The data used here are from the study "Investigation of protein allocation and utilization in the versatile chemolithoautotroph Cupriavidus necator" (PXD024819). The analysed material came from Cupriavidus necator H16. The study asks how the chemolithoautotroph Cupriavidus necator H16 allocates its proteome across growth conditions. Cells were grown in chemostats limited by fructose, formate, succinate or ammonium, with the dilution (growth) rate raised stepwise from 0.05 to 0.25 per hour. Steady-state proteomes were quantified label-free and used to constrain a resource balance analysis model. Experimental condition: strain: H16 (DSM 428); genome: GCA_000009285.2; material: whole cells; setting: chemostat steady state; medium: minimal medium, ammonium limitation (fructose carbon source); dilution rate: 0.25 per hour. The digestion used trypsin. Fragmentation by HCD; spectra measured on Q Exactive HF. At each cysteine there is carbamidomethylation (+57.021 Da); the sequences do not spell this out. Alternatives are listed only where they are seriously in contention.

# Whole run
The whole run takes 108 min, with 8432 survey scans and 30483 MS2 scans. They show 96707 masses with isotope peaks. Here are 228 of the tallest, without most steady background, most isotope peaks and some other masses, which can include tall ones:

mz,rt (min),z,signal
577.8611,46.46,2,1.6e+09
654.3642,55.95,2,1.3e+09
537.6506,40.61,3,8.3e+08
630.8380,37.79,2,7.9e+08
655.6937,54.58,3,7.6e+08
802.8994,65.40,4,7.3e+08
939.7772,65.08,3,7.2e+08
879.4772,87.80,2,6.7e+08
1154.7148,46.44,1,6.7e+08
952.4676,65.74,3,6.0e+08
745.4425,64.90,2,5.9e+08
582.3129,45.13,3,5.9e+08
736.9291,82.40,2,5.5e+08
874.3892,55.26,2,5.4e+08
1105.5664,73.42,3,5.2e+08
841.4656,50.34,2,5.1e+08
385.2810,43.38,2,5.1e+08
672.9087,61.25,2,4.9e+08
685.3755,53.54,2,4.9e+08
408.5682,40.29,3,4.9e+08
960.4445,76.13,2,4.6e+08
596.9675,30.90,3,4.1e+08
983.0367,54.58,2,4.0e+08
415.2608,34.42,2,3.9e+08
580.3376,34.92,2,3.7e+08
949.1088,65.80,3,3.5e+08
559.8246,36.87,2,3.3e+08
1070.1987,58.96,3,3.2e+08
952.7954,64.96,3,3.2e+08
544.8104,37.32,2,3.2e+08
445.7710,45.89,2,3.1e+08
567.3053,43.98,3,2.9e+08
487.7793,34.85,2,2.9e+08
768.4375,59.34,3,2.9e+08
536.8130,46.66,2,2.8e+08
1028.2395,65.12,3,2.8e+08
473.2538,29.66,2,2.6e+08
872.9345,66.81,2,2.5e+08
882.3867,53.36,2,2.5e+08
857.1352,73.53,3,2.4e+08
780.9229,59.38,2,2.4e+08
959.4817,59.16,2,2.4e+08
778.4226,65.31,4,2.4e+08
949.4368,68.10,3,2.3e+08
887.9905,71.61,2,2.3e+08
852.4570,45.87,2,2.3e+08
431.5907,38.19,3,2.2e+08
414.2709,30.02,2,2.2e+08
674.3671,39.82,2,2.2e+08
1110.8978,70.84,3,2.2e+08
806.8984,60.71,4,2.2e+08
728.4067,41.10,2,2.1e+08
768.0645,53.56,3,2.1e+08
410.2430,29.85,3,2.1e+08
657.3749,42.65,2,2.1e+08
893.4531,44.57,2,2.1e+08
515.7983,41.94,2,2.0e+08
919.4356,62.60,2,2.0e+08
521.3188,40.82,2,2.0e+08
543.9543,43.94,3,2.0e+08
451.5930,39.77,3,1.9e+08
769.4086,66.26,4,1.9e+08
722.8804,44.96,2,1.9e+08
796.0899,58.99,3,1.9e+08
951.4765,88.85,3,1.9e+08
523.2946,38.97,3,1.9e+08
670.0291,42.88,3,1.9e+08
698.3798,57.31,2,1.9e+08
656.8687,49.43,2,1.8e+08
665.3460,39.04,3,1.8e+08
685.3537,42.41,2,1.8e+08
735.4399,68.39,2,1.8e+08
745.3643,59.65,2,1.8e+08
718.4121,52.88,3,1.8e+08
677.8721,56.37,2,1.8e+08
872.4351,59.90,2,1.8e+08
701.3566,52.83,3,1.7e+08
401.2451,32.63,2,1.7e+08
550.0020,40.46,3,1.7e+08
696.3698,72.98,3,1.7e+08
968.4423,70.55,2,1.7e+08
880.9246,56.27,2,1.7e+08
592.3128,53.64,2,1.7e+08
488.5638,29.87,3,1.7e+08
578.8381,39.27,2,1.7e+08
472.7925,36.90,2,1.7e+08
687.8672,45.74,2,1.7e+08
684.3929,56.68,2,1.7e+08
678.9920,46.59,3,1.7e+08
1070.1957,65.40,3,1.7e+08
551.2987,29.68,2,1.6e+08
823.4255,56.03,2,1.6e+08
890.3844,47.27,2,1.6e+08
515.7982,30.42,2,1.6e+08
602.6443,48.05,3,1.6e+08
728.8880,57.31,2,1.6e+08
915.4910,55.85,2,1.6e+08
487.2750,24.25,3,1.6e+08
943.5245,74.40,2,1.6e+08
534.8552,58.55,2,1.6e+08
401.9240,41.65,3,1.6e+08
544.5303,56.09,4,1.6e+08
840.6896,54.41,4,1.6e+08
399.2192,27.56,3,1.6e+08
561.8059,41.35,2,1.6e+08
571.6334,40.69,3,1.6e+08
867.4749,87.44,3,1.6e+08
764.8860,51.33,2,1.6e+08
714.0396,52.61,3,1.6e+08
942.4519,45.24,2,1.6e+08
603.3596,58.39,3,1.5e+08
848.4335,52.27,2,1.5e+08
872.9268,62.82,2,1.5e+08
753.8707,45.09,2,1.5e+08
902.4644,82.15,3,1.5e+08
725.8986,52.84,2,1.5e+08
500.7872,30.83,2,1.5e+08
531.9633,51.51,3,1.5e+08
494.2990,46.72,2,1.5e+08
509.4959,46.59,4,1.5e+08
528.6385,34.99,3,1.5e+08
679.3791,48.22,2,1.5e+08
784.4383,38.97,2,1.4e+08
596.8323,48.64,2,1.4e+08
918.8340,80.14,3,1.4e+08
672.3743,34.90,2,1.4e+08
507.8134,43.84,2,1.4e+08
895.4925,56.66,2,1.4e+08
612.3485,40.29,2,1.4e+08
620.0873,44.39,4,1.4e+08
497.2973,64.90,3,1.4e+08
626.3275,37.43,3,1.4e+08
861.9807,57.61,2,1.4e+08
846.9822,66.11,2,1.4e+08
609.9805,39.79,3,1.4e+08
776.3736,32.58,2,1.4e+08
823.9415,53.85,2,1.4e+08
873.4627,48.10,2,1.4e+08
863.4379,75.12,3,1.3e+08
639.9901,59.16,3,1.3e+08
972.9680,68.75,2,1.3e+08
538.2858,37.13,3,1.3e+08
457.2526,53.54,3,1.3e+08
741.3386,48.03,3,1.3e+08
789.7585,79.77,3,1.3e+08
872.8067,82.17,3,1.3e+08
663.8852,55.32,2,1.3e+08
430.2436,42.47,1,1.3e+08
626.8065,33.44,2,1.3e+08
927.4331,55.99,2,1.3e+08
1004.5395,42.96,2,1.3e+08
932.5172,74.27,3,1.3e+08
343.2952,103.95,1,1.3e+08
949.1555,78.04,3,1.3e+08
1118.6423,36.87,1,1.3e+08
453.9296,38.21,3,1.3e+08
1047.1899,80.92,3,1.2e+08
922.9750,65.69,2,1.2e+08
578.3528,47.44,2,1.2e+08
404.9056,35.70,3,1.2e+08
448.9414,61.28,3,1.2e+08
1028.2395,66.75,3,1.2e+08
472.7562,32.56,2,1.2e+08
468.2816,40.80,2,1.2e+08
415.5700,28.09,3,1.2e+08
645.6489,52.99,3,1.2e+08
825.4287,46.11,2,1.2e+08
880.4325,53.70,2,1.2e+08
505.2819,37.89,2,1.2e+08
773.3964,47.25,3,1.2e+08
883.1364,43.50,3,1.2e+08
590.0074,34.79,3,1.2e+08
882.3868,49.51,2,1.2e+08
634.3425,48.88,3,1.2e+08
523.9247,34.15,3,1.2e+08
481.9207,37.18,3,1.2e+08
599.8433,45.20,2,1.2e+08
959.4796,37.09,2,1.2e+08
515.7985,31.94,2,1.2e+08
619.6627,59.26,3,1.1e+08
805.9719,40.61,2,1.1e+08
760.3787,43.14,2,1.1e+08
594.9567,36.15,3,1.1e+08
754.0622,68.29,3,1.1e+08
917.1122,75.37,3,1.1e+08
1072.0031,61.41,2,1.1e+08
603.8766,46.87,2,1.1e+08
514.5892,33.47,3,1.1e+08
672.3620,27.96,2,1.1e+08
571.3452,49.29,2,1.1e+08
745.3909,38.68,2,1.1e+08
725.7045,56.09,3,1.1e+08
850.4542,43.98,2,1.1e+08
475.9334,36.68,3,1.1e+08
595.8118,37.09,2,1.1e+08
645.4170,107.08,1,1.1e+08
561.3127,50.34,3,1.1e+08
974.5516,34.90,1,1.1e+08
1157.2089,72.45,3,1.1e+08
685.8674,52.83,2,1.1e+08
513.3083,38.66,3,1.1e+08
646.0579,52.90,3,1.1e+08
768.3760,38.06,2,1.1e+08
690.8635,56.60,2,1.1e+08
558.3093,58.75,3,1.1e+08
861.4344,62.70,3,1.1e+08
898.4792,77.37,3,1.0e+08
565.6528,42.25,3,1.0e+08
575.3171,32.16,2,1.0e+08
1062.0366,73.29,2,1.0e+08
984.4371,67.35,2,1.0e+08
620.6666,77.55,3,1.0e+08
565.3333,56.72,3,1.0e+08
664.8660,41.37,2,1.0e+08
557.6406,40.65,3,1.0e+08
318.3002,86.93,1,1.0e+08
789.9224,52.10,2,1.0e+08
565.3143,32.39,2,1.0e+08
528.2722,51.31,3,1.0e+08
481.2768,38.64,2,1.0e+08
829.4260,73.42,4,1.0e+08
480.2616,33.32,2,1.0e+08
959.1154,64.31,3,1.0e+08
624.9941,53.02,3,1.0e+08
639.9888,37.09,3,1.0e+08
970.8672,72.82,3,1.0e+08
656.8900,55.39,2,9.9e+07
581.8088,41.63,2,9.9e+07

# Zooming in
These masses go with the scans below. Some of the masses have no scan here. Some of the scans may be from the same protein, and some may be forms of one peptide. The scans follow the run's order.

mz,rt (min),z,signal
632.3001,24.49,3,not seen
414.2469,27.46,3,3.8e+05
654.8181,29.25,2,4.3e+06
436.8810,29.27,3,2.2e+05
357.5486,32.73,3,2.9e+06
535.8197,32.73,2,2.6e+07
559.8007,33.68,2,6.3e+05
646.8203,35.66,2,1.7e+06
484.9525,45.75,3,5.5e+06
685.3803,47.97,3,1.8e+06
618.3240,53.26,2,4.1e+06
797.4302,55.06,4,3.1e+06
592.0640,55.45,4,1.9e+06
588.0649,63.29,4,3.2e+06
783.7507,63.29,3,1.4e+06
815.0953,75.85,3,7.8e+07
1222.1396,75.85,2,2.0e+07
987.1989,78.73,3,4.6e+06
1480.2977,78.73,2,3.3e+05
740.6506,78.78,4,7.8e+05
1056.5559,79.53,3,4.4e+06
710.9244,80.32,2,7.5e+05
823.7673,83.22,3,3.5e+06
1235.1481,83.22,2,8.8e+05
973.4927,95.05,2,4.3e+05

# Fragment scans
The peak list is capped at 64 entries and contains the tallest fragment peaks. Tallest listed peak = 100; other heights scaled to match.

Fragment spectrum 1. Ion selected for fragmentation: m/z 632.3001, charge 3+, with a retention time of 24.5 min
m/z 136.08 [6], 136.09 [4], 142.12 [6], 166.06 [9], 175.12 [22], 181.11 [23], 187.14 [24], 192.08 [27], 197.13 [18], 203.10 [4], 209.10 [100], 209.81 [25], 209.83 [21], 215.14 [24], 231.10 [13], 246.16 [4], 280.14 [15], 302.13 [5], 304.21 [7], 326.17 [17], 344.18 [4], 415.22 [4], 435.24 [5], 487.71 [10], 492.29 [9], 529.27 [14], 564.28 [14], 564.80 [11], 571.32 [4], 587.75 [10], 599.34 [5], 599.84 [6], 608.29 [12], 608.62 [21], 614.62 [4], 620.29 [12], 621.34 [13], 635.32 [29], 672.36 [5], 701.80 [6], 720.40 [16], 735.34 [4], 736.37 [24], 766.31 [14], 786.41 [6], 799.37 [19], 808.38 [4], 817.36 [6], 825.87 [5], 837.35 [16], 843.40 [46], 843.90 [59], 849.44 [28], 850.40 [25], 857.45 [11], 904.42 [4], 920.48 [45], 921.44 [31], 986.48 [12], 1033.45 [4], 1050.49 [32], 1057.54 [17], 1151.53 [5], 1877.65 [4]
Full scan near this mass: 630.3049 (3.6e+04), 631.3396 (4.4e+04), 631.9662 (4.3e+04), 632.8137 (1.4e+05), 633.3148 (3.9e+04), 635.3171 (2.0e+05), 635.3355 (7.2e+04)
Best candidate: AHAQQDDAHAEVEFVAR with an M+1 precursor
Conf.: confident, 99%
Protein: UPF0225 protein H16_A0175 (H16_A0175, Q0KF94)
Explained peaks: 175.12 = y(1), 246.16 = y(2), 492.29 = y(4), 621.34 = y(5), 720.40 = y(6), 849.44 = y(7), 920.48 = y(8), 1057.54 = y(9), 529.27 = y(9)^2+, 564.80 = y(10)^2+, 843.40 = y(15)^2+, 608.29 = y(16)^3+, 209.10 = b(2), 280.14 = b(3), 766.31 = b(7), 837.35 = b(8), 487.71 = b(9)^2+, 587.75 = b(11)^2+, 701.80 = b(13)^2+, 735.34 = y(13)-NH3^2+, 799.37 = y(14)-NH3^2+, 181.11 = a(2), 608.62 = y(16)^3+ isotope, 843.90 = y(15)^2+ isotope

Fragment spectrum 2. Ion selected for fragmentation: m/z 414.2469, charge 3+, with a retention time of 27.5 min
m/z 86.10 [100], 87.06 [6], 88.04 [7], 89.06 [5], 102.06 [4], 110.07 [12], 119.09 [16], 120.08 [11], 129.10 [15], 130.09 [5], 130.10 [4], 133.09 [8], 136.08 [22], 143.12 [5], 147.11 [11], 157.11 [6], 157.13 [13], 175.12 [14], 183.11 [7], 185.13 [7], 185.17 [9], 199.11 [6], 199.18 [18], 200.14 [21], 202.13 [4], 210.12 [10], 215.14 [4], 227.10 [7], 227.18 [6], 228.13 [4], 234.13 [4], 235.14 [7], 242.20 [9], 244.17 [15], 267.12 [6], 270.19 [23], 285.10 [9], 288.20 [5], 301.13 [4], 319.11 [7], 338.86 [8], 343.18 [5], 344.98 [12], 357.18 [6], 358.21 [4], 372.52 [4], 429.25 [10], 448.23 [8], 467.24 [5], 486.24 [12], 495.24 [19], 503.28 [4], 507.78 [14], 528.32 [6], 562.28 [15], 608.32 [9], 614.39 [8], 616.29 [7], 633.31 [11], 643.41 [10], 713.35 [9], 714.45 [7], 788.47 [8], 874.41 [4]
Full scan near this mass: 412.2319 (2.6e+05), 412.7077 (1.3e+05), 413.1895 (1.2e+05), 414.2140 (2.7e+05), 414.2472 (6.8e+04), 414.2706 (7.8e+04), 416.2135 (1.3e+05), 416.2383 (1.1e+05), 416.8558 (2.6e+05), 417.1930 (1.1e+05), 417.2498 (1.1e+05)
Best candidate: LLPETAAEIRK
Conf.: likely, 65%
Competing matches: LLVDKTVNGGPK (unlikely, 15%)
The evidence is split between these peptides.
Protein: 3-methylmercaptopropionyl-CoA dehydrogenase (acaD, Q0KEG1), if the peptide is right
Explained peaks, taking the likeliest candidate: 147.11 = y(1), 788.47 = y(7), 507.78 = y(9)^2+, 338.86 = y(9)^3+, 227.18 = b(2), 129.10 = y(1)-H2O, 130.09 = y(1)-NH3, 200.14 = y(3)-NH3^2+, 528.32 = y(4)-NH3, 199.18 = a(2), 86.10 = immonium L/I, 102.06 = immonium E

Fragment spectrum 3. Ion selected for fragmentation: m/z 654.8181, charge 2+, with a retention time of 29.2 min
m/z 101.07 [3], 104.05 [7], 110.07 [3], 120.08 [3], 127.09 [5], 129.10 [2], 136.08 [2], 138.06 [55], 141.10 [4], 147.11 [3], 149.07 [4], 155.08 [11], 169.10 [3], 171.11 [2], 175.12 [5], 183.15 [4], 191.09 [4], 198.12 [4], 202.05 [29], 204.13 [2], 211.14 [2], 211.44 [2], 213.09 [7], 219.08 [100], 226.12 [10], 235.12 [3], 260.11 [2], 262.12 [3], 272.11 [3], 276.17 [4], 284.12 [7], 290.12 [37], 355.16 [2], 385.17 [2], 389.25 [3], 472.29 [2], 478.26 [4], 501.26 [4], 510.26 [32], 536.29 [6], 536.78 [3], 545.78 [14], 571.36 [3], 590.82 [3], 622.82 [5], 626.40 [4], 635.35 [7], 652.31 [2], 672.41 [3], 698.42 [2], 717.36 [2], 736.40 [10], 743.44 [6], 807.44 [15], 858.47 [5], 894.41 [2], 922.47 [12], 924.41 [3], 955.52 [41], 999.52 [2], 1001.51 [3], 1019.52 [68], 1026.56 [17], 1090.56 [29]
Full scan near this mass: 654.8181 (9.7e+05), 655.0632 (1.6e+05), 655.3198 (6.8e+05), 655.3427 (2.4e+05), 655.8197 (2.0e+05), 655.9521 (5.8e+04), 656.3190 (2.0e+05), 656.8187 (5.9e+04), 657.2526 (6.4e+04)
Best candidate: AM(+15.99)APDATVM(+15.99)LTR
Conf.: confident, 99%
Protein: Carbohydrate kinase (frcK, Q0K134)
Explained peaks: 175.12 = y(1), 276.17 = y(2), 389.25 = y(3), 536.29 = y(4), 635.35 = y(5), 736.40 = y(6), 807.44 = y(7), 922.47 = y(8), 1019.52 = y(9), 510.26 = y(9)^2+, 1090.56 = y(10), 545.78 = y(10)^2+, 219.08 = b(2), 290.12 = b(3), 472.29 = y(4)-CH4SO, 571.36 = y(5)-CH4SO, 672.41 = y(6)-CH4SO, 743.44 = y(7)-CH4SO, 858.47 = y(8)-CH4SO, 955.52 = y(9)-CH4SO, 1001.51 = y(9)-H2O, 478.26 = y(9)-CH4SO^2+, 501.26 = y(9)-H2O^2+, 1026.56 = y(10)-CH4SO, 536.78 = y(10)-H2O^2+, 155.08 = b(2)-CH4SO, 226.12 = b(3)-CH4SO, 272.11 = b(3)-H2O, 191.09 = a(2), 262.12 = a(3), 622.82 = precursor-CH4SO^2+, 141.10 = AP-CO internal, 169.10 = AP internal, 213.09 = PD internal, 284.12 = APD internal, 355.16 = APDA internal, 385.17 = PDAT internal, 104.05 = immonium M

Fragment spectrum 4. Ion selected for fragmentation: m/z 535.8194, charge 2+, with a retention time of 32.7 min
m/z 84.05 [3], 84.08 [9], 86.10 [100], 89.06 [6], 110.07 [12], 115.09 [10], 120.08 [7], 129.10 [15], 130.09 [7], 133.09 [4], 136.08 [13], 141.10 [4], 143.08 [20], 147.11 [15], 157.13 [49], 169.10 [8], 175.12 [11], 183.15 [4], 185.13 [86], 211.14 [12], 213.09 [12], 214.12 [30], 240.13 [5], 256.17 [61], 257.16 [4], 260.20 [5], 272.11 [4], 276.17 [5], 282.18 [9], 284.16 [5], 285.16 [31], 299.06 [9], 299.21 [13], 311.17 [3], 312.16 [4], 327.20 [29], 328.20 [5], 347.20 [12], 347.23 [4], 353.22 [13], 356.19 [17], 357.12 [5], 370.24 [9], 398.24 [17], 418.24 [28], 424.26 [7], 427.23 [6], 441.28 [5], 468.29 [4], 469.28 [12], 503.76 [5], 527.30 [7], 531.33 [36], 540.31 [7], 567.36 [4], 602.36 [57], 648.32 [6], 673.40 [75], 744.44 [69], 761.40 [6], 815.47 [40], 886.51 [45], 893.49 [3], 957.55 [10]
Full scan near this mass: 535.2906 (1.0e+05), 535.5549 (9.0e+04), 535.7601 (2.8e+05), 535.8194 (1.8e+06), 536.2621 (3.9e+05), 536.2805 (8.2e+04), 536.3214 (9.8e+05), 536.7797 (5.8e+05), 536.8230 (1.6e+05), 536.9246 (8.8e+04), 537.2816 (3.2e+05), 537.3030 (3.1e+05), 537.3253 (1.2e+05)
Best candidate: LAAAAAAIAATR
Conf.: confident, 99%
Protein: Carbohydrate kinase (frcK, Q0K134)
Explained peaks: 175.12 = y(1), 276.17 = y(2), 347.20 = y(3), 418.24 = y(4), 531.33 = y(5), 602.36 = y(6), 673.40 = y(7), 744.44 = y(8), 815.47 = y(9), 886.51 = y(10), 957.55 = y(11), 185.13 = b(2), 256.17 = b(3), 327.20 = b(4), 398.24 = b(5), 469.28 = b(6), 540.31 = b(7), 328.20 = y(7)-H2O^2+, 157.13 = a(2), 299.21 = a(4), 370.24 = a(5), 441.28 = a(6), 115.09 = AA-CO internal, 143.08 = AA internal, 214.12 = AAA internal, 285.16 = AAAA internal, 86.10 = immonium L/I

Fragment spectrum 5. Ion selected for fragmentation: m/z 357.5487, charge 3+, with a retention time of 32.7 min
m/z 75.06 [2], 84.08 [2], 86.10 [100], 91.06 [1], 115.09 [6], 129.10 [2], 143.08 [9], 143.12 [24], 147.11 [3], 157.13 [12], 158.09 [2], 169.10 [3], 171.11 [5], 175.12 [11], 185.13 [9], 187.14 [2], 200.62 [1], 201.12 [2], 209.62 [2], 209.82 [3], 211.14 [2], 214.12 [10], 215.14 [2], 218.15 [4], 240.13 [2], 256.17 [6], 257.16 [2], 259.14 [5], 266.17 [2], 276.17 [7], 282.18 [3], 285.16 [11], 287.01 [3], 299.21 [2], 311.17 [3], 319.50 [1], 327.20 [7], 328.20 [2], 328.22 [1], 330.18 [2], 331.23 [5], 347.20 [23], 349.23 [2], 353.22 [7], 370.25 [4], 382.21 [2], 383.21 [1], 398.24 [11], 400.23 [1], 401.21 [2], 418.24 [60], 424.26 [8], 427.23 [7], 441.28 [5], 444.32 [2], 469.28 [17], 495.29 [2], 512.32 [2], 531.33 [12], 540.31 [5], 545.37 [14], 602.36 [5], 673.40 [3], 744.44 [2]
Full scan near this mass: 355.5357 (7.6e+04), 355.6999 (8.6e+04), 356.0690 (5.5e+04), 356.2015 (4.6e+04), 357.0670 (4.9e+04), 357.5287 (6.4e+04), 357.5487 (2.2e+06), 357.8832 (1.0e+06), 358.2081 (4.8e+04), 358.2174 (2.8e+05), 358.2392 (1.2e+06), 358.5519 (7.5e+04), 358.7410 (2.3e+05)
The same neutral mass as scan 4, at another charge and at about the same time. The peaks in common include that scan's y(1), y(2), y(3), y(4), y(5), y(6), y(7) and y(8).
Best candidate: LAAAAAAIAATR
Conf.: confident, 99%
Protein: Carbohydrate kinase (frcK, Q0K134)
Explained peaks: 175.12 = y(1), 276.17 = y(2), 347.20 = y(3), 418.24 = y(4), 209.62 = y(4)^2+, 531.33 = y(5), 266.17 = y(5)^2+, 602.36 = y(6), 673.40 = y(7), 744.44 = y(8), 185.13 = b(2), 256.17 = b(3), 327.20 = b(4), 398.24 = b(5), 469.28 = b(6), 540.31 = b(7), 158.09 = y(1)-NH3, 259.14 = y(2)-NH3, 330.18 = y(3)-NH3, 400.23 = y(4)-H2O, 401.21 = y(4)-NH3, 200.62 = y(4)-H2O^2+, 257.16 = y(5)-H2O^2+, 328.20 = y(7)-H2O^2+, 157.13 = a(2), 299.21 = a(4), 370.25 = a(5), 441.28 = a(6), 512.32 = a(7), 115.09 = AA-CO internal, 143.08 = AA internal, 214.12 = AAA internal, 285.16 = AAAA internal, 86.10 = immonium L/I

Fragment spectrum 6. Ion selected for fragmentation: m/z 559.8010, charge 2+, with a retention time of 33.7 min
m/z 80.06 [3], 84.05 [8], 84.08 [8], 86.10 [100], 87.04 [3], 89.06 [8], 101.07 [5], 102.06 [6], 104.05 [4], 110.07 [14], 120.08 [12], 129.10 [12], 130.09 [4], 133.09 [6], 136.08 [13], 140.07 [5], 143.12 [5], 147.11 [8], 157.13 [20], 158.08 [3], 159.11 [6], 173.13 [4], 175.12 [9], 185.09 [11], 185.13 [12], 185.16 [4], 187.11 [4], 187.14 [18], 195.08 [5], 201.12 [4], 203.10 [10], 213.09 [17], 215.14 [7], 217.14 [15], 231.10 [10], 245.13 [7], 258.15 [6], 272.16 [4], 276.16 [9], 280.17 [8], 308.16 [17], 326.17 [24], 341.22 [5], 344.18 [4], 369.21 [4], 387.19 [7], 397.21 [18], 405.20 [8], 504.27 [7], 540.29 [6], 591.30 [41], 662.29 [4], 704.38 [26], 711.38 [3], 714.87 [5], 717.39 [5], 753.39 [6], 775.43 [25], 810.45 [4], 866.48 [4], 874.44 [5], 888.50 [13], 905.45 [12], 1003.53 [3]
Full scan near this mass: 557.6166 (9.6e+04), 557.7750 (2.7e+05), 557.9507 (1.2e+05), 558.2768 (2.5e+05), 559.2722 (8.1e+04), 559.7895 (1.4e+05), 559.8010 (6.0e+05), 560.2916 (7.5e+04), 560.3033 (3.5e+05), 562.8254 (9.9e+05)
Best candidate: ETLAISVEEK
Conf.: confident, 99%
Protein: Winged helix-turn-helix transcriptional regulator (E6A55_04140, A0AAE6DF84)
Explained peaks: 147.11 = y(1), 276.16 = y(2), 405.20 = y(3), 504.27 = y(4), 591.30 = y(5), 704.38 = y(6), 775.43 = y(7), 888.50 = y(8), 231.10 = b(2), 344.18 = b(3), 129.10 = y(1)-H2O, 130.09 = y(1)-NH3, 258.15 = y(2)-H2O, 387.19 = y(3)-H2O, 213.09 = b(2)-H2O, 326.17 = b(3)-H2O, 397.21 = b(4)-H2O, 102.06 = a(1), 203.10 = a(2), 157.13 = LA-CO internal, 159.11 = SV-CO internal, 173.13 = IS-CO internal, 185.13 = LA internal, 187.11 = SV internal, 187.14 = TL-CO internal, 201.12 = IS internal, 215.14 = TL internal, 272.16 = AIS internal, 84.05 = immonium E-H2O, 84.08 = immonium K-NH3, 86.10 = immonium L/I

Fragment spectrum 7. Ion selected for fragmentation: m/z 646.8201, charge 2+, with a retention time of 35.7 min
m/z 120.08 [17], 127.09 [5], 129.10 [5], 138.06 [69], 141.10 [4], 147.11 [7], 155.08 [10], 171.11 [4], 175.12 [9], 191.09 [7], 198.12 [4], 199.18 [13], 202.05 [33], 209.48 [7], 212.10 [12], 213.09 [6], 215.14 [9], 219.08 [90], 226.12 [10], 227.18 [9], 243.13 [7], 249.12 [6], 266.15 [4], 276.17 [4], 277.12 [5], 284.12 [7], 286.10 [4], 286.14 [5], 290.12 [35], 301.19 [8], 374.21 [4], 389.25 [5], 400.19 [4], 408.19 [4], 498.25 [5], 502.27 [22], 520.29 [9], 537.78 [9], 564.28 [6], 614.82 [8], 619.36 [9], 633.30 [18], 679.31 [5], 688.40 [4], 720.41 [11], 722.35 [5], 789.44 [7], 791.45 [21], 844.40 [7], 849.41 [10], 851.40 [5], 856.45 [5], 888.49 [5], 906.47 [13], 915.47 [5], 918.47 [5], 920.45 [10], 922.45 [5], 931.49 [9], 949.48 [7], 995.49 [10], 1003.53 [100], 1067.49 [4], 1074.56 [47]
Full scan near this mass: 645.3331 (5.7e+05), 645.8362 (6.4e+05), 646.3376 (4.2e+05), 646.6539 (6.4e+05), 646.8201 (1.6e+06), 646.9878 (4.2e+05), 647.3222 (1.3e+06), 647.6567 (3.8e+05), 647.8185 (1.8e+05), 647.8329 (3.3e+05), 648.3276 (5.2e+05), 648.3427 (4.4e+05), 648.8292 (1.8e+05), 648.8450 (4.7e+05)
Compared with scan 3, the neutral mass is about 16.00 Da lighter. Shared peaks include scan 3's b(2), b(3), y(1), y(2) and y(3). Moved by the same mass: scan 3's y(4) to 520.29, y(5) to 619.36, y(6) to 720.41, y(7) to 791.45, y(8) to 906.47.
Best candidate: AM(+15.99)APDATVMLTR
Conf.: confident, 99%
Protein: Carbohydrate kinase (frcK, Q0K134)
Explained peaks: 175.12 = y(1), 276.17 = y(2), 389.25 = y(3), 520.29 = y(4), 619.36 = y(5), 720.41 = y(6), 791.45 = y(7), 906.47 = y(8), 1003.53 = y(9), 502.27 = y(9)^2+, 1074.56 = y(10), 537.78 = y(10)^2+, 219.08 = b(2), 290.12 = b(3), 155.08 = b(2)-CH4SO, 226.12 = b(3)-CH4SO, 191.09 = a(2), 614.82 = precursor-CH4SO^2+, 213.09 = PD internal, 215.14 = LT internal, 284.12 = APD internal

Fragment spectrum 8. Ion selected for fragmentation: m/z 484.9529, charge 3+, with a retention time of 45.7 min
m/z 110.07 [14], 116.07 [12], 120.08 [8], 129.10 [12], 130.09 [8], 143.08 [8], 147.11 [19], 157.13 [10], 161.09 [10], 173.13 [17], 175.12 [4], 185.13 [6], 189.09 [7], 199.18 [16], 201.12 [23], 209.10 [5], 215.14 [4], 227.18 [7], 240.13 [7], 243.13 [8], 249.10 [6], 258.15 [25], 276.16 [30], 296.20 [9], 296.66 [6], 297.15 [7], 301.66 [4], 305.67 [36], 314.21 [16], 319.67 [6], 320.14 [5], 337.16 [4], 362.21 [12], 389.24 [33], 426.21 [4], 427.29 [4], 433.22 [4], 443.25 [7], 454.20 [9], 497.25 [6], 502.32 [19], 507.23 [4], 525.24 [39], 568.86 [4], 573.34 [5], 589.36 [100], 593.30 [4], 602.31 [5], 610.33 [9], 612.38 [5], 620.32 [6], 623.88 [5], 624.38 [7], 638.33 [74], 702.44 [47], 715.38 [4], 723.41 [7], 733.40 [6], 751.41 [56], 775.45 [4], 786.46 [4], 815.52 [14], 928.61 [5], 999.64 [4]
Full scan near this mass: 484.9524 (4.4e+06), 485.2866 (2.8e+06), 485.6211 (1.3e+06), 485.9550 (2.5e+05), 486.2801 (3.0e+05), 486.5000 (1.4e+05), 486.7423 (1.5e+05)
Best candidate: STQHALLISLIEK
Conf.: confident, 99%
Protein: Transcriptional regulator (H16_B0222, Q0K4Q1)
Explained peaks: 147.11 = y(1), 276.16 = y(2), 389.24 = y(3), 502.32 = y(4), 589.36 = y(5), 702.44 = y(6), 815.52 = y(7), 928.61 = y(8), 999.64 = y(9), 568.86 = y(10)^2+, 189.09 = b(2), 454.20 = b(4), 525.24 = b(5), 638.33 = b(6), 319.67 = b(6)^2+, 751.41 = b(7), 129.10 = y(1)-H2O, 130.09 = y(1)-NH3, 258.15 = y(2)-H2O, 623.88 = y(11)-H2O^2+, 507.23 = b(5)-H2O, 620.32 = b(6)-H2O, 733.40 = b(7)-H2O, 161.09 = a(2), 426.21 = a(4), 497.25 = a(5), 610.33 = a(6), 723.41 = a(7), 157.13 = AL-CO internal, 173.13 = IS-CO internal, 185.13 = AL internal, 199.18 = LL-CO internal, 201.12 = IS internal, 209.10 = HA internal, 215.14 = IE-CO internal, 227.18 = LL internal, 243.13 = IE internal, 296.20 = LIS-H2O internal, 314.21 = LIS internal, 337.16 = QHA internal, 427.29 = LLIS internal, 443.25 = SLIE internal, 110.07 = immonium H, 624.38 = y(11)-H2O^2+ isotope

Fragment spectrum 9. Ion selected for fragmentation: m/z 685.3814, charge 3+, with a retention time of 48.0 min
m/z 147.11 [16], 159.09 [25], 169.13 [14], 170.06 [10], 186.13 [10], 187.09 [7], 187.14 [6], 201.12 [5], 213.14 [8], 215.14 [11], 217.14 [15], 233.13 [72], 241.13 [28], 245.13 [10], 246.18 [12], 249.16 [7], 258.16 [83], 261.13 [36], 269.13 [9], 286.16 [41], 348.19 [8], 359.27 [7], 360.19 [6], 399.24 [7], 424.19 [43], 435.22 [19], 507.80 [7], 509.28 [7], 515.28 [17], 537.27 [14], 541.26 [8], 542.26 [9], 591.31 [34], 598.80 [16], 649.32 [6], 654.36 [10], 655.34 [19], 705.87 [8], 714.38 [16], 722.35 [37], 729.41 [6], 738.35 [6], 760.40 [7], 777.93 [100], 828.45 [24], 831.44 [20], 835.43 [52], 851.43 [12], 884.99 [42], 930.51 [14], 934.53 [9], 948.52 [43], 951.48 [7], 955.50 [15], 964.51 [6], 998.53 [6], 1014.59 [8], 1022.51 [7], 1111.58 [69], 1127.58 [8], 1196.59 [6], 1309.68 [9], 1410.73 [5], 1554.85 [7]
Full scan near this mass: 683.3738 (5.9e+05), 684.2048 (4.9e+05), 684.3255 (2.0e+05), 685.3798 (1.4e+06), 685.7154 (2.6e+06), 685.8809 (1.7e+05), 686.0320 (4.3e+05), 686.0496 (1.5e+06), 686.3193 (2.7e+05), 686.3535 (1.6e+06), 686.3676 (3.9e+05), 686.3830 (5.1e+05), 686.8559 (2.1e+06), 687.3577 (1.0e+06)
Best candidate: WVLTPGASLDQREEILVK
Conf.: confident, 99%
Protein: Transcriptional regulator (H16_B0222, Q0K4Q1)
Explained peaks: 147.11 = y(1), 246.18 = y(2), 359.27 = y(3), 1014.59 = y(8), 507.80 = y(8)^2+, 729.41 = y(13)^2+, 1554.85 = y(14), 777.93 = y(14)^2+, 828.45 = y(15)^2+, 884.99 = y(16)^2+, 934.53 = y(17)^2+, 286.16 = b(2), 399.24 = b(3), 654.36 = b(6), 258.16 = a(2), 541.26 = PGASLD internal, 159.09 = immonium W
Likely co-fragmented peptide: DLREVFAVQGNLAQPAAEK [z=3] - 515.28 = y(5), 714.38 = y(7), 760.40 = b(6), 831.44 = b(7), 930.51 = b(8), 998.53 = y(10)

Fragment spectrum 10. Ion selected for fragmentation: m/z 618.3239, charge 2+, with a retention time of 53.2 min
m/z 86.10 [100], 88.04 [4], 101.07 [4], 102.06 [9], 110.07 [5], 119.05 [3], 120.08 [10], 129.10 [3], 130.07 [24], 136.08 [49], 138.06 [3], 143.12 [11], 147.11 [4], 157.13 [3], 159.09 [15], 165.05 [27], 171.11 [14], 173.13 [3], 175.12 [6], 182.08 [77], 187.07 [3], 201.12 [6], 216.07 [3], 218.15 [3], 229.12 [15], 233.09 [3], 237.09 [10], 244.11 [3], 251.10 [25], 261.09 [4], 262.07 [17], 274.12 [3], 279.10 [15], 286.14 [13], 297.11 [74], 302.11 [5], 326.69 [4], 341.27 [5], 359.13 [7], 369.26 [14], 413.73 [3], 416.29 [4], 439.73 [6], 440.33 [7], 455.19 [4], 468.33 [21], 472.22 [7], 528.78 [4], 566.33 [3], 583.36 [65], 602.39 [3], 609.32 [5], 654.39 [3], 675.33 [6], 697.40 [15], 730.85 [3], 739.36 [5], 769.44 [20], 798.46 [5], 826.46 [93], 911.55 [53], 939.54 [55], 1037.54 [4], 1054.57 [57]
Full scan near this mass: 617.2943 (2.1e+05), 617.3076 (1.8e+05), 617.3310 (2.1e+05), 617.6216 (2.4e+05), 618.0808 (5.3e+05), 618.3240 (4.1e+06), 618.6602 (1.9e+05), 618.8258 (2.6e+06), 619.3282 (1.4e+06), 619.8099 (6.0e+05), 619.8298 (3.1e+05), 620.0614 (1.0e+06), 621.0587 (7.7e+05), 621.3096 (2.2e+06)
Best candidate: RIVVDWGLDY
Conf.: confident, 99%
Protein: Ribosome maturation factor RimM (rimM, Q0KD80)
Explained peaks: 182.08 = y(1), 297.11 = y(2), 369.26 = b(3), 468.33 = b(4), 583.36 = b(5), 769.44 = b(6), 826.46 = b(7), 413.73 = b(7)^2+, 939.54 = b(8), 1054.57 = b(9), 279.10 = y(2)-H2O, 566.33 = b(5)-NH3, 1037.54 = b(9)-NH3, 341.27 = a(3), 440.33 = a(4), 798.46 = a(7), 911.55 = a(8), 609.32 = precursor-H2O^2+, 143.12 = GL-CO internal, 171.11 = GL internal, 201.12 = LD-CO internal, 229.12 = LD internal, 244.11 = WG internal, 274.12 = DW-CO internal, 286.14 = GLD internal, 302.11 = DW internal, 359.13 = DWG internal, 472.22 = DWGL internal, 86.10 = immonium L/I, 88.04 = immonium D, 136.08 = immonium Y, 159.09 = immonium W

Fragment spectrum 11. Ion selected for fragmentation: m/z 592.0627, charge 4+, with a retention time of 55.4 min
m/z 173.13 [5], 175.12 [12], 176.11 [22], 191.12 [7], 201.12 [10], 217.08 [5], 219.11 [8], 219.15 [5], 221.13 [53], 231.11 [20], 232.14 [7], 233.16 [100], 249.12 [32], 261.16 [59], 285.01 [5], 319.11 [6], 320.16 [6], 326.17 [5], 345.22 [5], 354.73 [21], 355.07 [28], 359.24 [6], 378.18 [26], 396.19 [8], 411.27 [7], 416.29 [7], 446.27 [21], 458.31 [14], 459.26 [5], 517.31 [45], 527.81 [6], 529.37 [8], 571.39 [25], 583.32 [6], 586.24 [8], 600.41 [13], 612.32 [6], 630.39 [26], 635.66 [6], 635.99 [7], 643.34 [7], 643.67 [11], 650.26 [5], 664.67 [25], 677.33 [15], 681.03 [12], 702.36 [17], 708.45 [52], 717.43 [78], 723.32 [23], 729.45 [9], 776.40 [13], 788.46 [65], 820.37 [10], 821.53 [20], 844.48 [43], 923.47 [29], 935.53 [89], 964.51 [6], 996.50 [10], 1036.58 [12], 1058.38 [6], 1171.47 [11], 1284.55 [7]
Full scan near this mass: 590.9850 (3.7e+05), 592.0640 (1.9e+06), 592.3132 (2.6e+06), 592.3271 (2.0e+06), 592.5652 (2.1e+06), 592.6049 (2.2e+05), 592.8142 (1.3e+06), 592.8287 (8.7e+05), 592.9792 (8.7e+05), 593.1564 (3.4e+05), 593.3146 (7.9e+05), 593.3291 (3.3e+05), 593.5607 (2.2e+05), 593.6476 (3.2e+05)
Best candidate: IFISAGEHDM(+15.99)AENIIHLVLAR
Conf.: probable, 90%
Protein: 3-methylmercaptopropionyl-CoA dehydrogenase (acaD, Q0KEG1)
Explained peaks: 175.12 = y(1), 359.24 = y(3), 458.31 = y(4), 571.39 = y(5), 708.45 = y(6), 354.73 = y(6)^2+, 821.53 = y(7), 411.27 = y(7)^2+, 635.66 = y(17)^3+, 996.50 = y(18)^2+, 664.67 = y(18)^3+, 702.36 = y(19)^3+, 261.16 = b(2), 964.51 = y(18)-CH4SO^2+, 233.16 = a(2), 635.99 = y(17)^3+ isotope

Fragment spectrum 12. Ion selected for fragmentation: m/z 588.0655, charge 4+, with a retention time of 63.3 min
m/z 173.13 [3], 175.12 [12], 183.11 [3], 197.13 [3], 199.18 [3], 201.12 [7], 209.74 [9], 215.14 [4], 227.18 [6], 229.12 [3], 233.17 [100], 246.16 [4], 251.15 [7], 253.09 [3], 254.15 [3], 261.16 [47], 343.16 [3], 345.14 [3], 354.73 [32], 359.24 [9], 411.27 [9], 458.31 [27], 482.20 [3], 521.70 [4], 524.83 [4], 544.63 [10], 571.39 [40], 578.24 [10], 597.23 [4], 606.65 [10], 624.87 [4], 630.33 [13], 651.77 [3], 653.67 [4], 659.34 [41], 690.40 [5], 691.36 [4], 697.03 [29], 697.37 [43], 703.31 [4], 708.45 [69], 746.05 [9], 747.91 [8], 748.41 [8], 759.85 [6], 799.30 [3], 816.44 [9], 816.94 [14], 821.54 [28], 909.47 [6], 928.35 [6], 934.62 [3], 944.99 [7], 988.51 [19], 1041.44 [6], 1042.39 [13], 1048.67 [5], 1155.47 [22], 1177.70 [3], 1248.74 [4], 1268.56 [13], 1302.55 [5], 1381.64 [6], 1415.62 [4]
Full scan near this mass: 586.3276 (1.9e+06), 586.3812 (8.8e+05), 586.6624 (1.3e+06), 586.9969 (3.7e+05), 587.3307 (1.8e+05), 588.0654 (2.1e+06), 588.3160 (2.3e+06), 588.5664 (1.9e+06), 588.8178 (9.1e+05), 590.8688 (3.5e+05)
Compared with scan 11, the neutral mass is about 15.99 Da lighter. The peaks in common include scan 11's y(1), y(3), y(4), y(5), y(6), y(6)^2+, y(7) and y(7)^2+. Shifted by that mass, divided by the ion's charge: scan 11's y(17)^3+ to 630.33, y(18)^2+ to 988.51, y(18)^3+ to 659.34, y(19)^3+ to 697.03.
Best candidate: IFISAGEHDMAENIIHLVLAR
Conf.: confident, 99%
Protein: 3-methylmercaptopropionyl-CoA dehydrogenase (acaD, Q0KEG1)
Explained peaks: 175.12 = y(1), 246.16 = y(2), 359.24 = y(3), 458.31 = y(4), 571.39 = y(5), 708.45 = y(6), 354.73 = y(6)^2+, 821.54 = y(7), 411.27 = y(7)^2+, 934.62 = y(8), 1048.67 = y(9), 524.83 = y(9)^2+, 1177.70 = y(10), 1248.74 = y(11), 624.87 = y(11)^2+, 690.40 = y(12)^2+, 747.91 = y(13)^2+, 816.44 = y(14)^2+, 544.63 = y(14)^3+, 909.47 = y(16)^2+, 606.65 = y(16)^3+, 944.99 = y(17)^2+, 630.33 = y(17)^3+, 988.51 = y(18)^2+, 659.34 = y(18)^3+, 697.03 = y(19)^3+, 746.05 = y(20)^3+, 261.16 = b(2), 1415.62 = b(13), 233.17 = a(2), 173.13 = IS-CO internal, 183.11 = IS-H2O internal, 199.18 = II-CO internal, 201.12 = IS internal, 227.18 = II internal, 251.15 = IH internal, 253.09 = HD internal, 345.14 = SAGE internal, 697.37 = y(19)^3+ isotope, 748.41 = y(13)^2+ isotope, 816.94 = y(14)^2+ isotope

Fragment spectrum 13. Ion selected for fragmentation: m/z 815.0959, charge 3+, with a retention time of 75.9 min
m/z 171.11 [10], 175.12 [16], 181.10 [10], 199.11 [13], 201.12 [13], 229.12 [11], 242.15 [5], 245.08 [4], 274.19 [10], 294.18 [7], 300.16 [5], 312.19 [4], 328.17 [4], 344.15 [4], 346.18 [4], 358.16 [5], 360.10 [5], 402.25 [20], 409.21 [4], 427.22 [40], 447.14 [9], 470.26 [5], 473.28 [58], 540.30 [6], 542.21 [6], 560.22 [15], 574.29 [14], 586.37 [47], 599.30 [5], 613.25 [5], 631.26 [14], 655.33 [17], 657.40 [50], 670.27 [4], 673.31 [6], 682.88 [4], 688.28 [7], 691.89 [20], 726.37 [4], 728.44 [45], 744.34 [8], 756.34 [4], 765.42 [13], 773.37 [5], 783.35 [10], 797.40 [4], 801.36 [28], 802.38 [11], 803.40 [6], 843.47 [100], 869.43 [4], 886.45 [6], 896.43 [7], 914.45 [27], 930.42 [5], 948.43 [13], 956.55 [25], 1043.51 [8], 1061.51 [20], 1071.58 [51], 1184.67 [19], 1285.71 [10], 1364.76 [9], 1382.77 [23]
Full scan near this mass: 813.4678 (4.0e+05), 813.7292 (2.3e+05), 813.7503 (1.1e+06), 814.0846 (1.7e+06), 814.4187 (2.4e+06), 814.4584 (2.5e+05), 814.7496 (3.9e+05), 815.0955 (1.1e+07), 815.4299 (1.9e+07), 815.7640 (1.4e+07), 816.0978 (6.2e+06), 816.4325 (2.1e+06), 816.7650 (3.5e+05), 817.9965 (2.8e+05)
Best candidate: ISDEDLAGLFPTLDIDAALAQVR
Conf.: confident, 99%
Protein: Carbohydrate kinase (frcK, Q0K134)
Explained peaks: 175.12 = y(1), 274.19 = y(2), 402.25 = y(3), 473.28 = y(4), 586.37 = y(5), 657.40 = y(6), 728.44 = y(7), 843.47 = y(8), 956.55 = y(9), 1071.58 = y(10), 1184.67 = y(11), 1285.71 = y(12), 1382.77 = y(13), 691.89 = y(13)^2+, 765.42 = y(14)^2+, 201.12 = b(2), 560.22 = b(5), 673.31 = b(6), 744.34 = b(7), 801.36 = b(8), 914.45 = b(9), 1061.51 = b(10), 1364.76 = y(13)-H2O, 682.88 = y(13)-H2O^2+, 542.21 = b(5)-H2O, 783.35 = b(8)-H2O, 896.43 = b(9)-H2O, 1043.51 = b(10)-H2O, 773.37 = a(8), 886.45 = a(9), 171.11 = GL internal, 181.10 = PT-H2O internal, 199.11 = PT internal, 229.12 = DL internal, 242.15 = LAG internal, 245.08 = DE internal, 294.18 = PTL-H2O internal, 300.16 = DLA internal, 312.19 = PTL internal, 328.17 = FPT-H2O internal, 344.15 = DID internal, 346.18 = FPT internal, 358.16 = EDL internal, 360.10 = DED internal, 427.22 = PTLD internal, 447.14 = SDED internal, 540.30 = PTLDI internal, 655.33 = PTLDID internal

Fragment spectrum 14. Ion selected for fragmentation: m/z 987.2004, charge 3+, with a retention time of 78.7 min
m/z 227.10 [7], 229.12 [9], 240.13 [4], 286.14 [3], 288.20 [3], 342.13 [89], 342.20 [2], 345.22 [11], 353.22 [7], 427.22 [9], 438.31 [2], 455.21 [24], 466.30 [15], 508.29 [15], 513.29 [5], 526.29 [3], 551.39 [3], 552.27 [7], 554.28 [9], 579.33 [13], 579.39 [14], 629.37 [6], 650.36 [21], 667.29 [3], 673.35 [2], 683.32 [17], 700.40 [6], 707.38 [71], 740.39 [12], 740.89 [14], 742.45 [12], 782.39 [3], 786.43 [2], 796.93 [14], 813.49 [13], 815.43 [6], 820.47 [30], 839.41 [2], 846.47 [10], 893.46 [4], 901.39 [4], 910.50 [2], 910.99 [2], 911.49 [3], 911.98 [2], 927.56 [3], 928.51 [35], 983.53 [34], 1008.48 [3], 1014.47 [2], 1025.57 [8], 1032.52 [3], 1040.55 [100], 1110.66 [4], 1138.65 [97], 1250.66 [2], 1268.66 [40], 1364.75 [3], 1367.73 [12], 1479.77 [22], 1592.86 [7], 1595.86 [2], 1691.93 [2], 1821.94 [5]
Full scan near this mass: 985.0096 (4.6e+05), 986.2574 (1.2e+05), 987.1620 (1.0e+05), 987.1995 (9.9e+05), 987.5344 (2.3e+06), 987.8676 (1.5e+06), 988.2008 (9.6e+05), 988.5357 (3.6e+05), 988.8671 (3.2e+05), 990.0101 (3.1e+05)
Best candidate: LPAALLYADPLPEDLVEVGYIGAAYGIR
Conf.: probable, 90%
Competing matches: PLAALLYADPLPEDLVEVGYIGAAYGIR (unlikely, 5%)
These differ by one swap of neighbours.
Protein: Ribosome maturation factor RimM (rimM, Q0KD80)
Explained peaks, taking the likeliest candidate: 288.20 = y(2), 345.22 = y(3), 508.29 = y(4), 579.33 = y(5), 650.36 = y(6), 707.38 = y(7), 820.47 = y(8), 983.53 = y(9), 1040.55 = y(10), 1268.66 = y(12), 1367.73 = y(13), 1821.94 = y(17), 353.22 = b(4), 466.30 = b(5), 579.39 = b(6), 742.45 = b(7), 813.49 = b(8), 928.51 = b(9), 1025.57 = b(10), 1138.65 = b(11), 1364.75 = b(13), 1479.77 = b(14), 1592.86 = b(15), 1691.93 = b(16), 1250.66 = y(12)-H2O, 910.50 = b(9)-H2O, 438.31 = a(5), 551.39 = a(6), 1110.66 = a(11), 227.10 = PE internal, 229.12 = DL internal, 240.13 = PAA internal, 286.14 = EVG internal, 342.13 = PED internal, 342.20 = LVE internal, 455.21 = LPED internal, 552.27 = PLPED internal, 554.28 = PEDLV internal, 629.37 = PAALLY internal, 683.32 = PEDLVE internal

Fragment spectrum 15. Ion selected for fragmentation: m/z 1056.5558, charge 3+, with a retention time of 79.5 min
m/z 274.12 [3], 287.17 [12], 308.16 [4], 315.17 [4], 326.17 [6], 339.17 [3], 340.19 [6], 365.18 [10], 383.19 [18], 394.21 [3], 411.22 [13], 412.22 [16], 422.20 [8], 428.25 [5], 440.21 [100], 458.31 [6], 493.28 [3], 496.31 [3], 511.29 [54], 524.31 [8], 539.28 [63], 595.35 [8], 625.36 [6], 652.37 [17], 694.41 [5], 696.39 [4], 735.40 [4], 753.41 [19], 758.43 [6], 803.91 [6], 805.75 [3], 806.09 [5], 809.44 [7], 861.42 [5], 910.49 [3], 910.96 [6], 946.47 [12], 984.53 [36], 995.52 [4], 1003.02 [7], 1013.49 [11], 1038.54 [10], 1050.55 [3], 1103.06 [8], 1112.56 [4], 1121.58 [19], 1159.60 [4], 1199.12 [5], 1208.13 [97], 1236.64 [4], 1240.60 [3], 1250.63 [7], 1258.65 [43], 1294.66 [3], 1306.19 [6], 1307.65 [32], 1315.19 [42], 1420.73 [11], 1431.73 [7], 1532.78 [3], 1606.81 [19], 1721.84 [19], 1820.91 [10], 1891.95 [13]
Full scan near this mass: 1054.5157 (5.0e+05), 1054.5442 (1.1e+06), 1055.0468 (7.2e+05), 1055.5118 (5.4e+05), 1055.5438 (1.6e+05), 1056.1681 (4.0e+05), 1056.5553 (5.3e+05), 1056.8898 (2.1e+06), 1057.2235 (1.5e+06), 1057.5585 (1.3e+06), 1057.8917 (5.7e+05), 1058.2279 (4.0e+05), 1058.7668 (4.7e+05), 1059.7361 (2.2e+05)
Best candidate: (-17.03)-QLTGGVLTPLEAIAVDWIGEHPEYHGLLR
Conf.: confident, 99%
Protein: DUF1841 family protein (H16_A1140, Q0KCJ0)
Explained peaks: 458.31 = y(4), 758.43 = y(6), 984.53 = y(8), 1121.58 = y(9), 1250.63 = y(10), 1307.65 = y(11), 1420.73 = y(12), 1606.81 = y(13), 803.91 = y(13)^2+, 1721.84 = y(14), 861.42 = y(14)^2+, 1820.91 = y(15), 910.96 = y(15)^2+, 1891.95 = y(16), 946.47 = y(16)^2+, 1003.02 = y(17)^2+, 1038.54 = y(18)^2+, 1103.06 = y(19)^2+, 1159.60 = y(20)^2+, 1208.13 = y(21)^2+, 1258.65 = y(22)^2+, 1315.19 = y(23)^2+, 326.17 = b(3), 383.19 = b(4), 440.21 = b(5), 539.28 = b(6), 652.37 = b(7), 753.41 = b(8), 1199.12 = y(21)-H2O^2+, 1306.19 = y(23)-H2O^2+, 308.16 = b(3)-H2O, 365.18 = b(4)-H2O, 422.20 = b(5)-H2O, 735.40 = b(8)-H2O, 1431.73 = b(27)-H2O^2+, 412.22 = a(5), 511.29 = a(6), 1050.55 = precursor-H2O^3+, 315.17 = TGGV internal, 340.19 = PLE internal, 411.22 = PLEA internal, 524.31 = PLEAI internal, 595.35 = PLEAIA internal

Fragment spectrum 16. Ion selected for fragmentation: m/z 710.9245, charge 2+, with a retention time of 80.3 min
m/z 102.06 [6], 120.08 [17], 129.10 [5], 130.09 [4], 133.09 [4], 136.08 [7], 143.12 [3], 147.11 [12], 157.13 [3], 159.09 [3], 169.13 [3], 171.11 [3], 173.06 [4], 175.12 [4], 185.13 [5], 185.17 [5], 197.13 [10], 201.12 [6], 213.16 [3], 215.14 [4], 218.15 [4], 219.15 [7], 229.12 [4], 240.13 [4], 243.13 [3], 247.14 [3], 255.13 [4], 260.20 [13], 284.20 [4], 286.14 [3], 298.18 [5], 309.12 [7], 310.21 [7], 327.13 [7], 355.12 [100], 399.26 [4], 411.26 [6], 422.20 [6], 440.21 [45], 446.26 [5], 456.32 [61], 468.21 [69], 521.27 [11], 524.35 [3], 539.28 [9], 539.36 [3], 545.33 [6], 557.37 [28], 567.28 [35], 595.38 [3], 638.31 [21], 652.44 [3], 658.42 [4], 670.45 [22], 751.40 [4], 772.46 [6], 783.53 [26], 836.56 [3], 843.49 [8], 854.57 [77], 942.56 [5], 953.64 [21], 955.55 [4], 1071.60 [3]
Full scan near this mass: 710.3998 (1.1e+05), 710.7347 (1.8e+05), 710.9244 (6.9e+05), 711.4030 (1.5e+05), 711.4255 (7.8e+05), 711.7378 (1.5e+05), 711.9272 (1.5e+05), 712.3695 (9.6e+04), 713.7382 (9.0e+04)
Best candidate: (-17.03)-QAGDLVALLTPVIK
Conf.: confident, 99%
Protein: 3-methylmercaptopropionyl-CoA dehydrogenase (acaD, Q0KEG1)
Explained peaks: 147.11 = y(1), 260.20 = y(2), 456.32 = y(4), 557.37 = y(5), 670.45 = y(6), 783.53 = y(7), 854.57 = y(8), 953.64 = y(9), 355.12 = b(4), 468.21 = b(5), 567.28 = b(6), 638.31 = b(7), 751.40 = b(8), 129.10 = y(1)-H2O, 130.09 = y(1)-NH3, 539.36 = y(5)-H2O, 652.44 = y(6)-H2O, 836.56 = y(8)-H2O, 327.13 = a(4), 440.21 = a(5), 539.28 = a(6), 143.12 = VA-CO internal, 157.13 = AL-CO internal, 169.13 = PV-CO internal, 171.11 = VA internal, 173.06 = GD internal, 185.13 = AL internal, 185.17 = LV-CO internal, 197.13 = PV internal, 201.12 = DL-CO internal, 213.16 = LV internal, 215.14 = LT internal, 229.12 = DL internal, 284.20 = LVA internal, 286.14 = GDL internal, 298.18 = TPV internal, 310.21 = PVI internal, 399.26 = ALLT internal, 411.26 = LTPV internal

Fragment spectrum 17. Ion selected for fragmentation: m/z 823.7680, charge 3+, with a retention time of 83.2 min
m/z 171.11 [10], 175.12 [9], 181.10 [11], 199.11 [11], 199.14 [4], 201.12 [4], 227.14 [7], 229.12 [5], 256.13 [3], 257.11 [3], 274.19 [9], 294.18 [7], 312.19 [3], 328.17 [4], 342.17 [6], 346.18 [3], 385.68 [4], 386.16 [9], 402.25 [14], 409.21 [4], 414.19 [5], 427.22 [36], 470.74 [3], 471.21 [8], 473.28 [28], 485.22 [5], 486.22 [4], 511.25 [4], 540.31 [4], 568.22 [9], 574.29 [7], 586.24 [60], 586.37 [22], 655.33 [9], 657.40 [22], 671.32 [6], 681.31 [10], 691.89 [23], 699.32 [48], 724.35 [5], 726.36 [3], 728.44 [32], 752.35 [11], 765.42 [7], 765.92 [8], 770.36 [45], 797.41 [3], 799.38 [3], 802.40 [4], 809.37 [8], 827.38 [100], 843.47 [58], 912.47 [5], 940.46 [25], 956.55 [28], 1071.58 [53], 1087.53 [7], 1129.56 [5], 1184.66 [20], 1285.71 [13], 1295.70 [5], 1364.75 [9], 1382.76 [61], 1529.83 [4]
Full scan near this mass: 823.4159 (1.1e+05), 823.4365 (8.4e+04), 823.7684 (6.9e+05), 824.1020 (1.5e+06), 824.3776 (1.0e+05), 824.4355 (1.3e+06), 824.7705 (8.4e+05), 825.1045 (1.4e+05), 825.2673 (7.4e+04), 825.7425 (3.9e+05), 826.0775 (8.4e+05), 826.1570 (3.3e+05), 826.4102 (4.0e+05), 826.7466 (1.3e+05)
Compared with scan 13, the neutral mass is about 26.02 Da heavier. Shared peaks include scan 13's y(8), y(9), y(10), y(11), y(12), y(13), y(13)^2+ and y(14)^2+. Moved by the same mass: that scan's b(2) to 227.14, b(5) to 586.24, b(6) to 699.32, b(7) to 770.36, b(8) to 827.38.
Best candidate: (+26.02)-ISDEDLAGLFPTLDIDAALAQVR
Conf.: probable, 85%
Protein: Carbohydrate kinase (frcK, Q0K134)
Explained peaks: 175.12 = y(1), 274.19 = y(2), 402.25 = y(3), 473.28 = y(4), 586.37 = y(5), 657.40 = y(6), 728.44 = y(7), 843.47 = y(8), 956.55 = y(9), 1071.58 = y(10), 1184.66 = y(11), 1285.71 = y(12), 1382.76 = y(13), 691.89 = y(13)^2+, 1529.83 = y(14), 765.42 = y(14)^2+, 227.14 = b(2), 342.17 = b(3), 471.21 = b(4), 586.24 = b(5), 699.32 = b(6), 770.36 = b(7), 827.38 = b(8), 940.46 = b(9), 1087.53 = b(10), 1364.75 = y(13)-H2O, 568.22 = b(5)-H2O, 681.31 = b(6)-H2O, 752.35 = b(7)-H2O, 809.37 = b(8)-H2O, 199.14 = a(2), 671.32 = a(6), 799.38 = a(8), 912.47 = a(9), 171.11 = GL internal, 181.10 = PT-H2O internal, 199.11 = PT internal, 201.12 = DL-CO internal, 229.12 = DL internal, 294.18 = PTL-H2O internal, 312.19 = PTL internal, 328.17 = FPT-H2O internal, 346.18 = FPT internal, 427.22 = PTLD internal, 540.31 = PTLDI internal, 655.33 = PTLDID internal, 765.92 = y(14)^2+ isotope

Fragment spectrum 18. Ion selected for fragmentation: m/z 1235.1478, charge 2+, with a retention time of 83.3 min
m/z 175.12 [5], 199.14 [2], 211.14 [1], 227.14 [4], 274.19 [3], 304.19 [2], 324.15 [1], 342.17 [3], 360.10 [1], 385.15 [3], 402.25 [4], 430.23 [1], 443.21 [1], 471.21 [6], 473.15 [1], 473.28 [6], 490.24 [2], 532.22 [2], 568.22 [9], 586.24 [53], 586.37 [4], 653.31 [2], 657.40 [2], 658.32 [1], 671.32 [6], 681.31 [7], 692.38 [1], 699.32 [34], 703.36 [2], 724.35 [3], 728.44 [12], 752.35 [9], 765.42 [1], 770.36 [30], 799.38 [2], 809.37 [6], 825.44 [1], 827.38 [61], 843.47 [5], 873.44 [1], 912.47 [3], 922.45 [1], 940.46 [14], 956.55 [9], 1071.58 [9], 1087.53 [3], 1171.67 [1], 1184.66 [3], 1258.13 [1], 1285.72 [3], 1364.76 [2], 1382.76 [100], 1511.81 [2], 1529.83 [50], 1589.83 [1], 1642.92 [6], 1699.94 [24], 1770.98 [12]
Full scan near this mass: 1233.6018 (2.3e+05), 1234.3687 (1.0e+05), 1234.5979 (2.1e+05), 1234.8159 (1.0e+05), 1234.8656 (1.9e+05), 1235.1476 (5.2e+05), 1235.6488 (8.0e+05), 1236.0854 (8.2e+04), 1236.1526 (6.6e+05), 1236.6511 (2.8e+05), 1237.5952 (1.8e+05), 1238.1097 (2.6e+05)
The same neutral mass as scan 17, at another charge and at about the same time. The peaks in common include that scan's y(8), y(9), y(10), y(11), y(12), y(13), y(14) and y(14)^2+.
Best candidate: (+26.02)-ISDEDLAGLFPTLDIDAALAQVR
Conf.: probable, 85%
Protein: Carbohydrate kinase (frcK, Q0K134)
Explained peaks: 175.12 = y(1), 274.19 = y(2), 402.25 = y(3), 473.28 = y(4), 586.37 = y(5), 657.40 = y(6), 728.44 = y(7), 843.47 = y(8), 956.55 = y(9), 1071.58 = y(10), 1184.66 = y(11), 1285.72 = y(12), 1382.76 = y(13), 1529.83 = y(14), 765.42 = y(14)^2+, 1642.92 = y(15), 1699.94 = y(16), 1770.98 = y(17), 227.14 = b(2), 342.17 = b(3), 471.21 = b(4), 586.24 = b(5), 699.32 = b(6), 770.36 = b(7), 827.38 = b(8), 940.46 = b(9), 1087.53 = b(10), 1364.76 = y(13)-H2O, 1511.81 = y(14)-H2O, 324.15 = b(3)-H2O, 568.22 = b(5)-H2O, 681.31 = b(6)-H2O, 752.35 = b(7)-H2O, 809.37 = b(8)-H2O, 922.45 = b(9)-H2O, 199.14 = a(2), 443.21 = a(4), 671.32 = a(6), 799.38 = a(8), 912.47 = a(9), 360.10 = DED internal

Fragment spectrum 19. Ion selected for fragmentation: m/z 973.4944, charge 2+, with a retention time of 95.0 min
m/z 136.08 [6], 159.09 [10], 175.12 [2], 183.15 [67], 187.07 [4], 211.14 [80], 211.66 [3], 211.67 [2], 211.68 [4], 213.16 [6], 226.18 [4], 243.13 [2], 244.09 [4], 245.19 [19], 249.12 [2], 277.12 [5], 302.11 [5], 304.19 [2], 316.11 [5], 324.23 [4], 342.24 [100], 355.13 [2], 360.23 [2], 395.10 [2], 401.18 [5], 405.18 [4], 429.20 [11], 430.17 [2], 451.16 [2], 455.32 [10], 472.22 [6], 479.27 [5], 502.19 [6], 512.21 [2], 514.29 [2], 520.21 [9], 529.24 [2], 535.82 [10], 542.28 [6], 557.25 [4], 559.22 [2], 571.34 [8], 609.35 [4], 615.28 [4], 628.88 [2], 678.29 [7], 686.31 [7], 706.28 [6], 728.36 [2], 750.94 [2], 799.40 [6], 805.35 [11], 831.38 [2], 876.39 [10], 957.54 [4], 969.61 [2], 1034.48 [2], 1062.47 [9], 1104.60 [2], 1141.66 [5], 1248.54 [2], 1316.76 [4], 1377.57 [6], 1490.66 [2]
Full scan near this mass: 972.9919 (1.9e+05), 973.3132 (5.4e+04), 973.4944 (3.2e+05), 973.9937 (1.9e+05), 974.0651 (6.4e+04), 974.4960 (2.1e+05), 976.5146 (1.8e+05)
Best candidate: FEQDWVAWGEELLPLL with an M+1 precursor
Conf.: confident, 99%
Protein: Transcriptional regulator (H16_B0222, Q0K4Q1)
Explained peaks: 245.19 = y(2), 342.24 = y(3), 455.32 = y(4), 277.12 = b(2), 405.18 = b(3), 520.21 = b(4), 706.28 = b(5), 805.35 = b(6), 876.39 = b(7), 1062.47 = b(8), 1248.54 = b(10), 1377.57 = b(11), 1490.66 = b(12), 324.23 = y(3)-H2O, 502.19 = b(4)-H2O, 249.12 = a(2), 678.29 = a(5), 1034.48 = a(8), 316.11 = GEE internal, 401.18 = DWV internal, 429.20 = GEEL internal, 430.17 = QDW internal, 472.22 = DWVA internal, 529.24 = QDWV internal, 559.22 = EQDW internal, 159.09 = immonium W

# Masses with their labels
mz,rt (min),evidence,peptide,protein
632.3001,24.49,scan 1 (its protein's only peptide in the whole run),AHAQQDDAHAEVEFVAR with an M+1 precursor,UPF0225 protein H16_A0175 (Q0KF94) (rests on one peptide)
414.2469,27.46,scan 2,LLPETAAEIRK (uncertain),"acaD, if the peptide is right"
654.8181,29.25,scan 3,AM(+15.99)APDATVM(+15.99)LTR,frcK
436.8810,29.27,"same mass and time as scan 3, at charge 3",AM(+15.99)APDATVM(+15.99)LTR,frcK
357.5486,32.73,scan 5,LAAAAAAIAATR,frcK
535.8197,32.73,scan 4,LAAAAAAIAATR,frcK
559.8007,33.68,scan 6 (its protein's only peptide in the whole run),ETLAISVEEK,Winged helix-turn-helix transcriptional regulator (A0AAE6DF84) (rests on one peptide)
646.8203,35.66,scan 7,AM(+15.99)APDATVMLTR,frcK
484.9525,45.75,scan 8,STQHALLISLIEK,Transcriptional regulator (Q0K4Q1)
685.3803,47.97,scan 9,WVLTPGASLDQREEILVK,Transcriptional regulator (Q0K4Q1)
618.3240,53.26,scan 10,RIVVDWGLDY,rimM
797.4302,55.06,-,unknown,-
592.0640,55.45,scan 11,IFISAGEHDM(+15.99)AENIIHLVLAR,acaD
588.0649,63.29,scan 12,IFISAGEHDMAENIIHLVLAR,acaD
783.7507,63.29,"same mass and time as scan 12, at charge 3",IFISAGEHDMAENIIHLVLAR,acaD
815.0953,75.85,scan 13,ISDEDLAGLFPTLDIDAALAQVR,frcK
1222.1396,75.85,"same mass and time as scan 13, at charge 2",ISDEDLAGLFPTLDIDAALAQVR,frcK
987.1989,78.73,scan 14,LPAALLYADPLPEDLVEVGYIGAAYGIR,rimM
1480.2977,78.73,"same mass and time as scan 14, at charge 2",LPAALLYADPLPEDLVEVGYIGAAYGIR,rimM
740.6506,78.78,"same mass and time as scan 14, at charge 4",LPAALLYADPLPEDLVEVGYIGAAYGIR,rimM
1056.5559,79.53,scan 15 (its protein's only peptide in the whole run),(-17.03)-QLTGGVLTPLEAIAVDWIGEHPEYHGLLR,DUF1841 family protein (Q0KCJ0) (rests on one peptide)
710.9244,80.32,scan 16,(-17.03)-QAGDLVALLTPVIK,acaD
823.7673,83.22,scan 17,(+26.02)-ISDEDLAGLFPTLDIDAALAQVR,frcK
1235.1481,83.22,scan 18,(+26.02)-ISDEDLAGLFPTLDIDAALAQVR,frcK
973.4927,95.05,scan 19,FEQDWVAWGEELLPLL with an M+1 precursor,Transcriptional regulator (Q0K4Q1)

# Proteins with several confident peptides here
- Scans 3, 4, 5, 7, 13, 17 and 18: 3 peptides of Carbohydrate kinase (frcK, Q0K134). These scans cover residues 186-220 and 275-286 of its 303 residues.
- Scans 8, 9 and 19: 3 peptides of Transcriptional regulator (H16_B0222, Q0K4Q1). These scans cover residues 2-14, 90-107 and 167-182 of its 182 residues.
- Scans 10 and 14: 2 peptides of Ribosome maturation factor RimM (rimM, Q0KD80). These scans cover residues 29-56 and 213-222 of its 222 residues.
- Scans 11, 12 and 16: 2 peptides of 3-methylmercaptopropionyl-CoA dehydrogenase (acaD, Q0KEG1). These scans cover residues 197-217 and 386-399 of its 595 residues. Scan 2 may belong here too.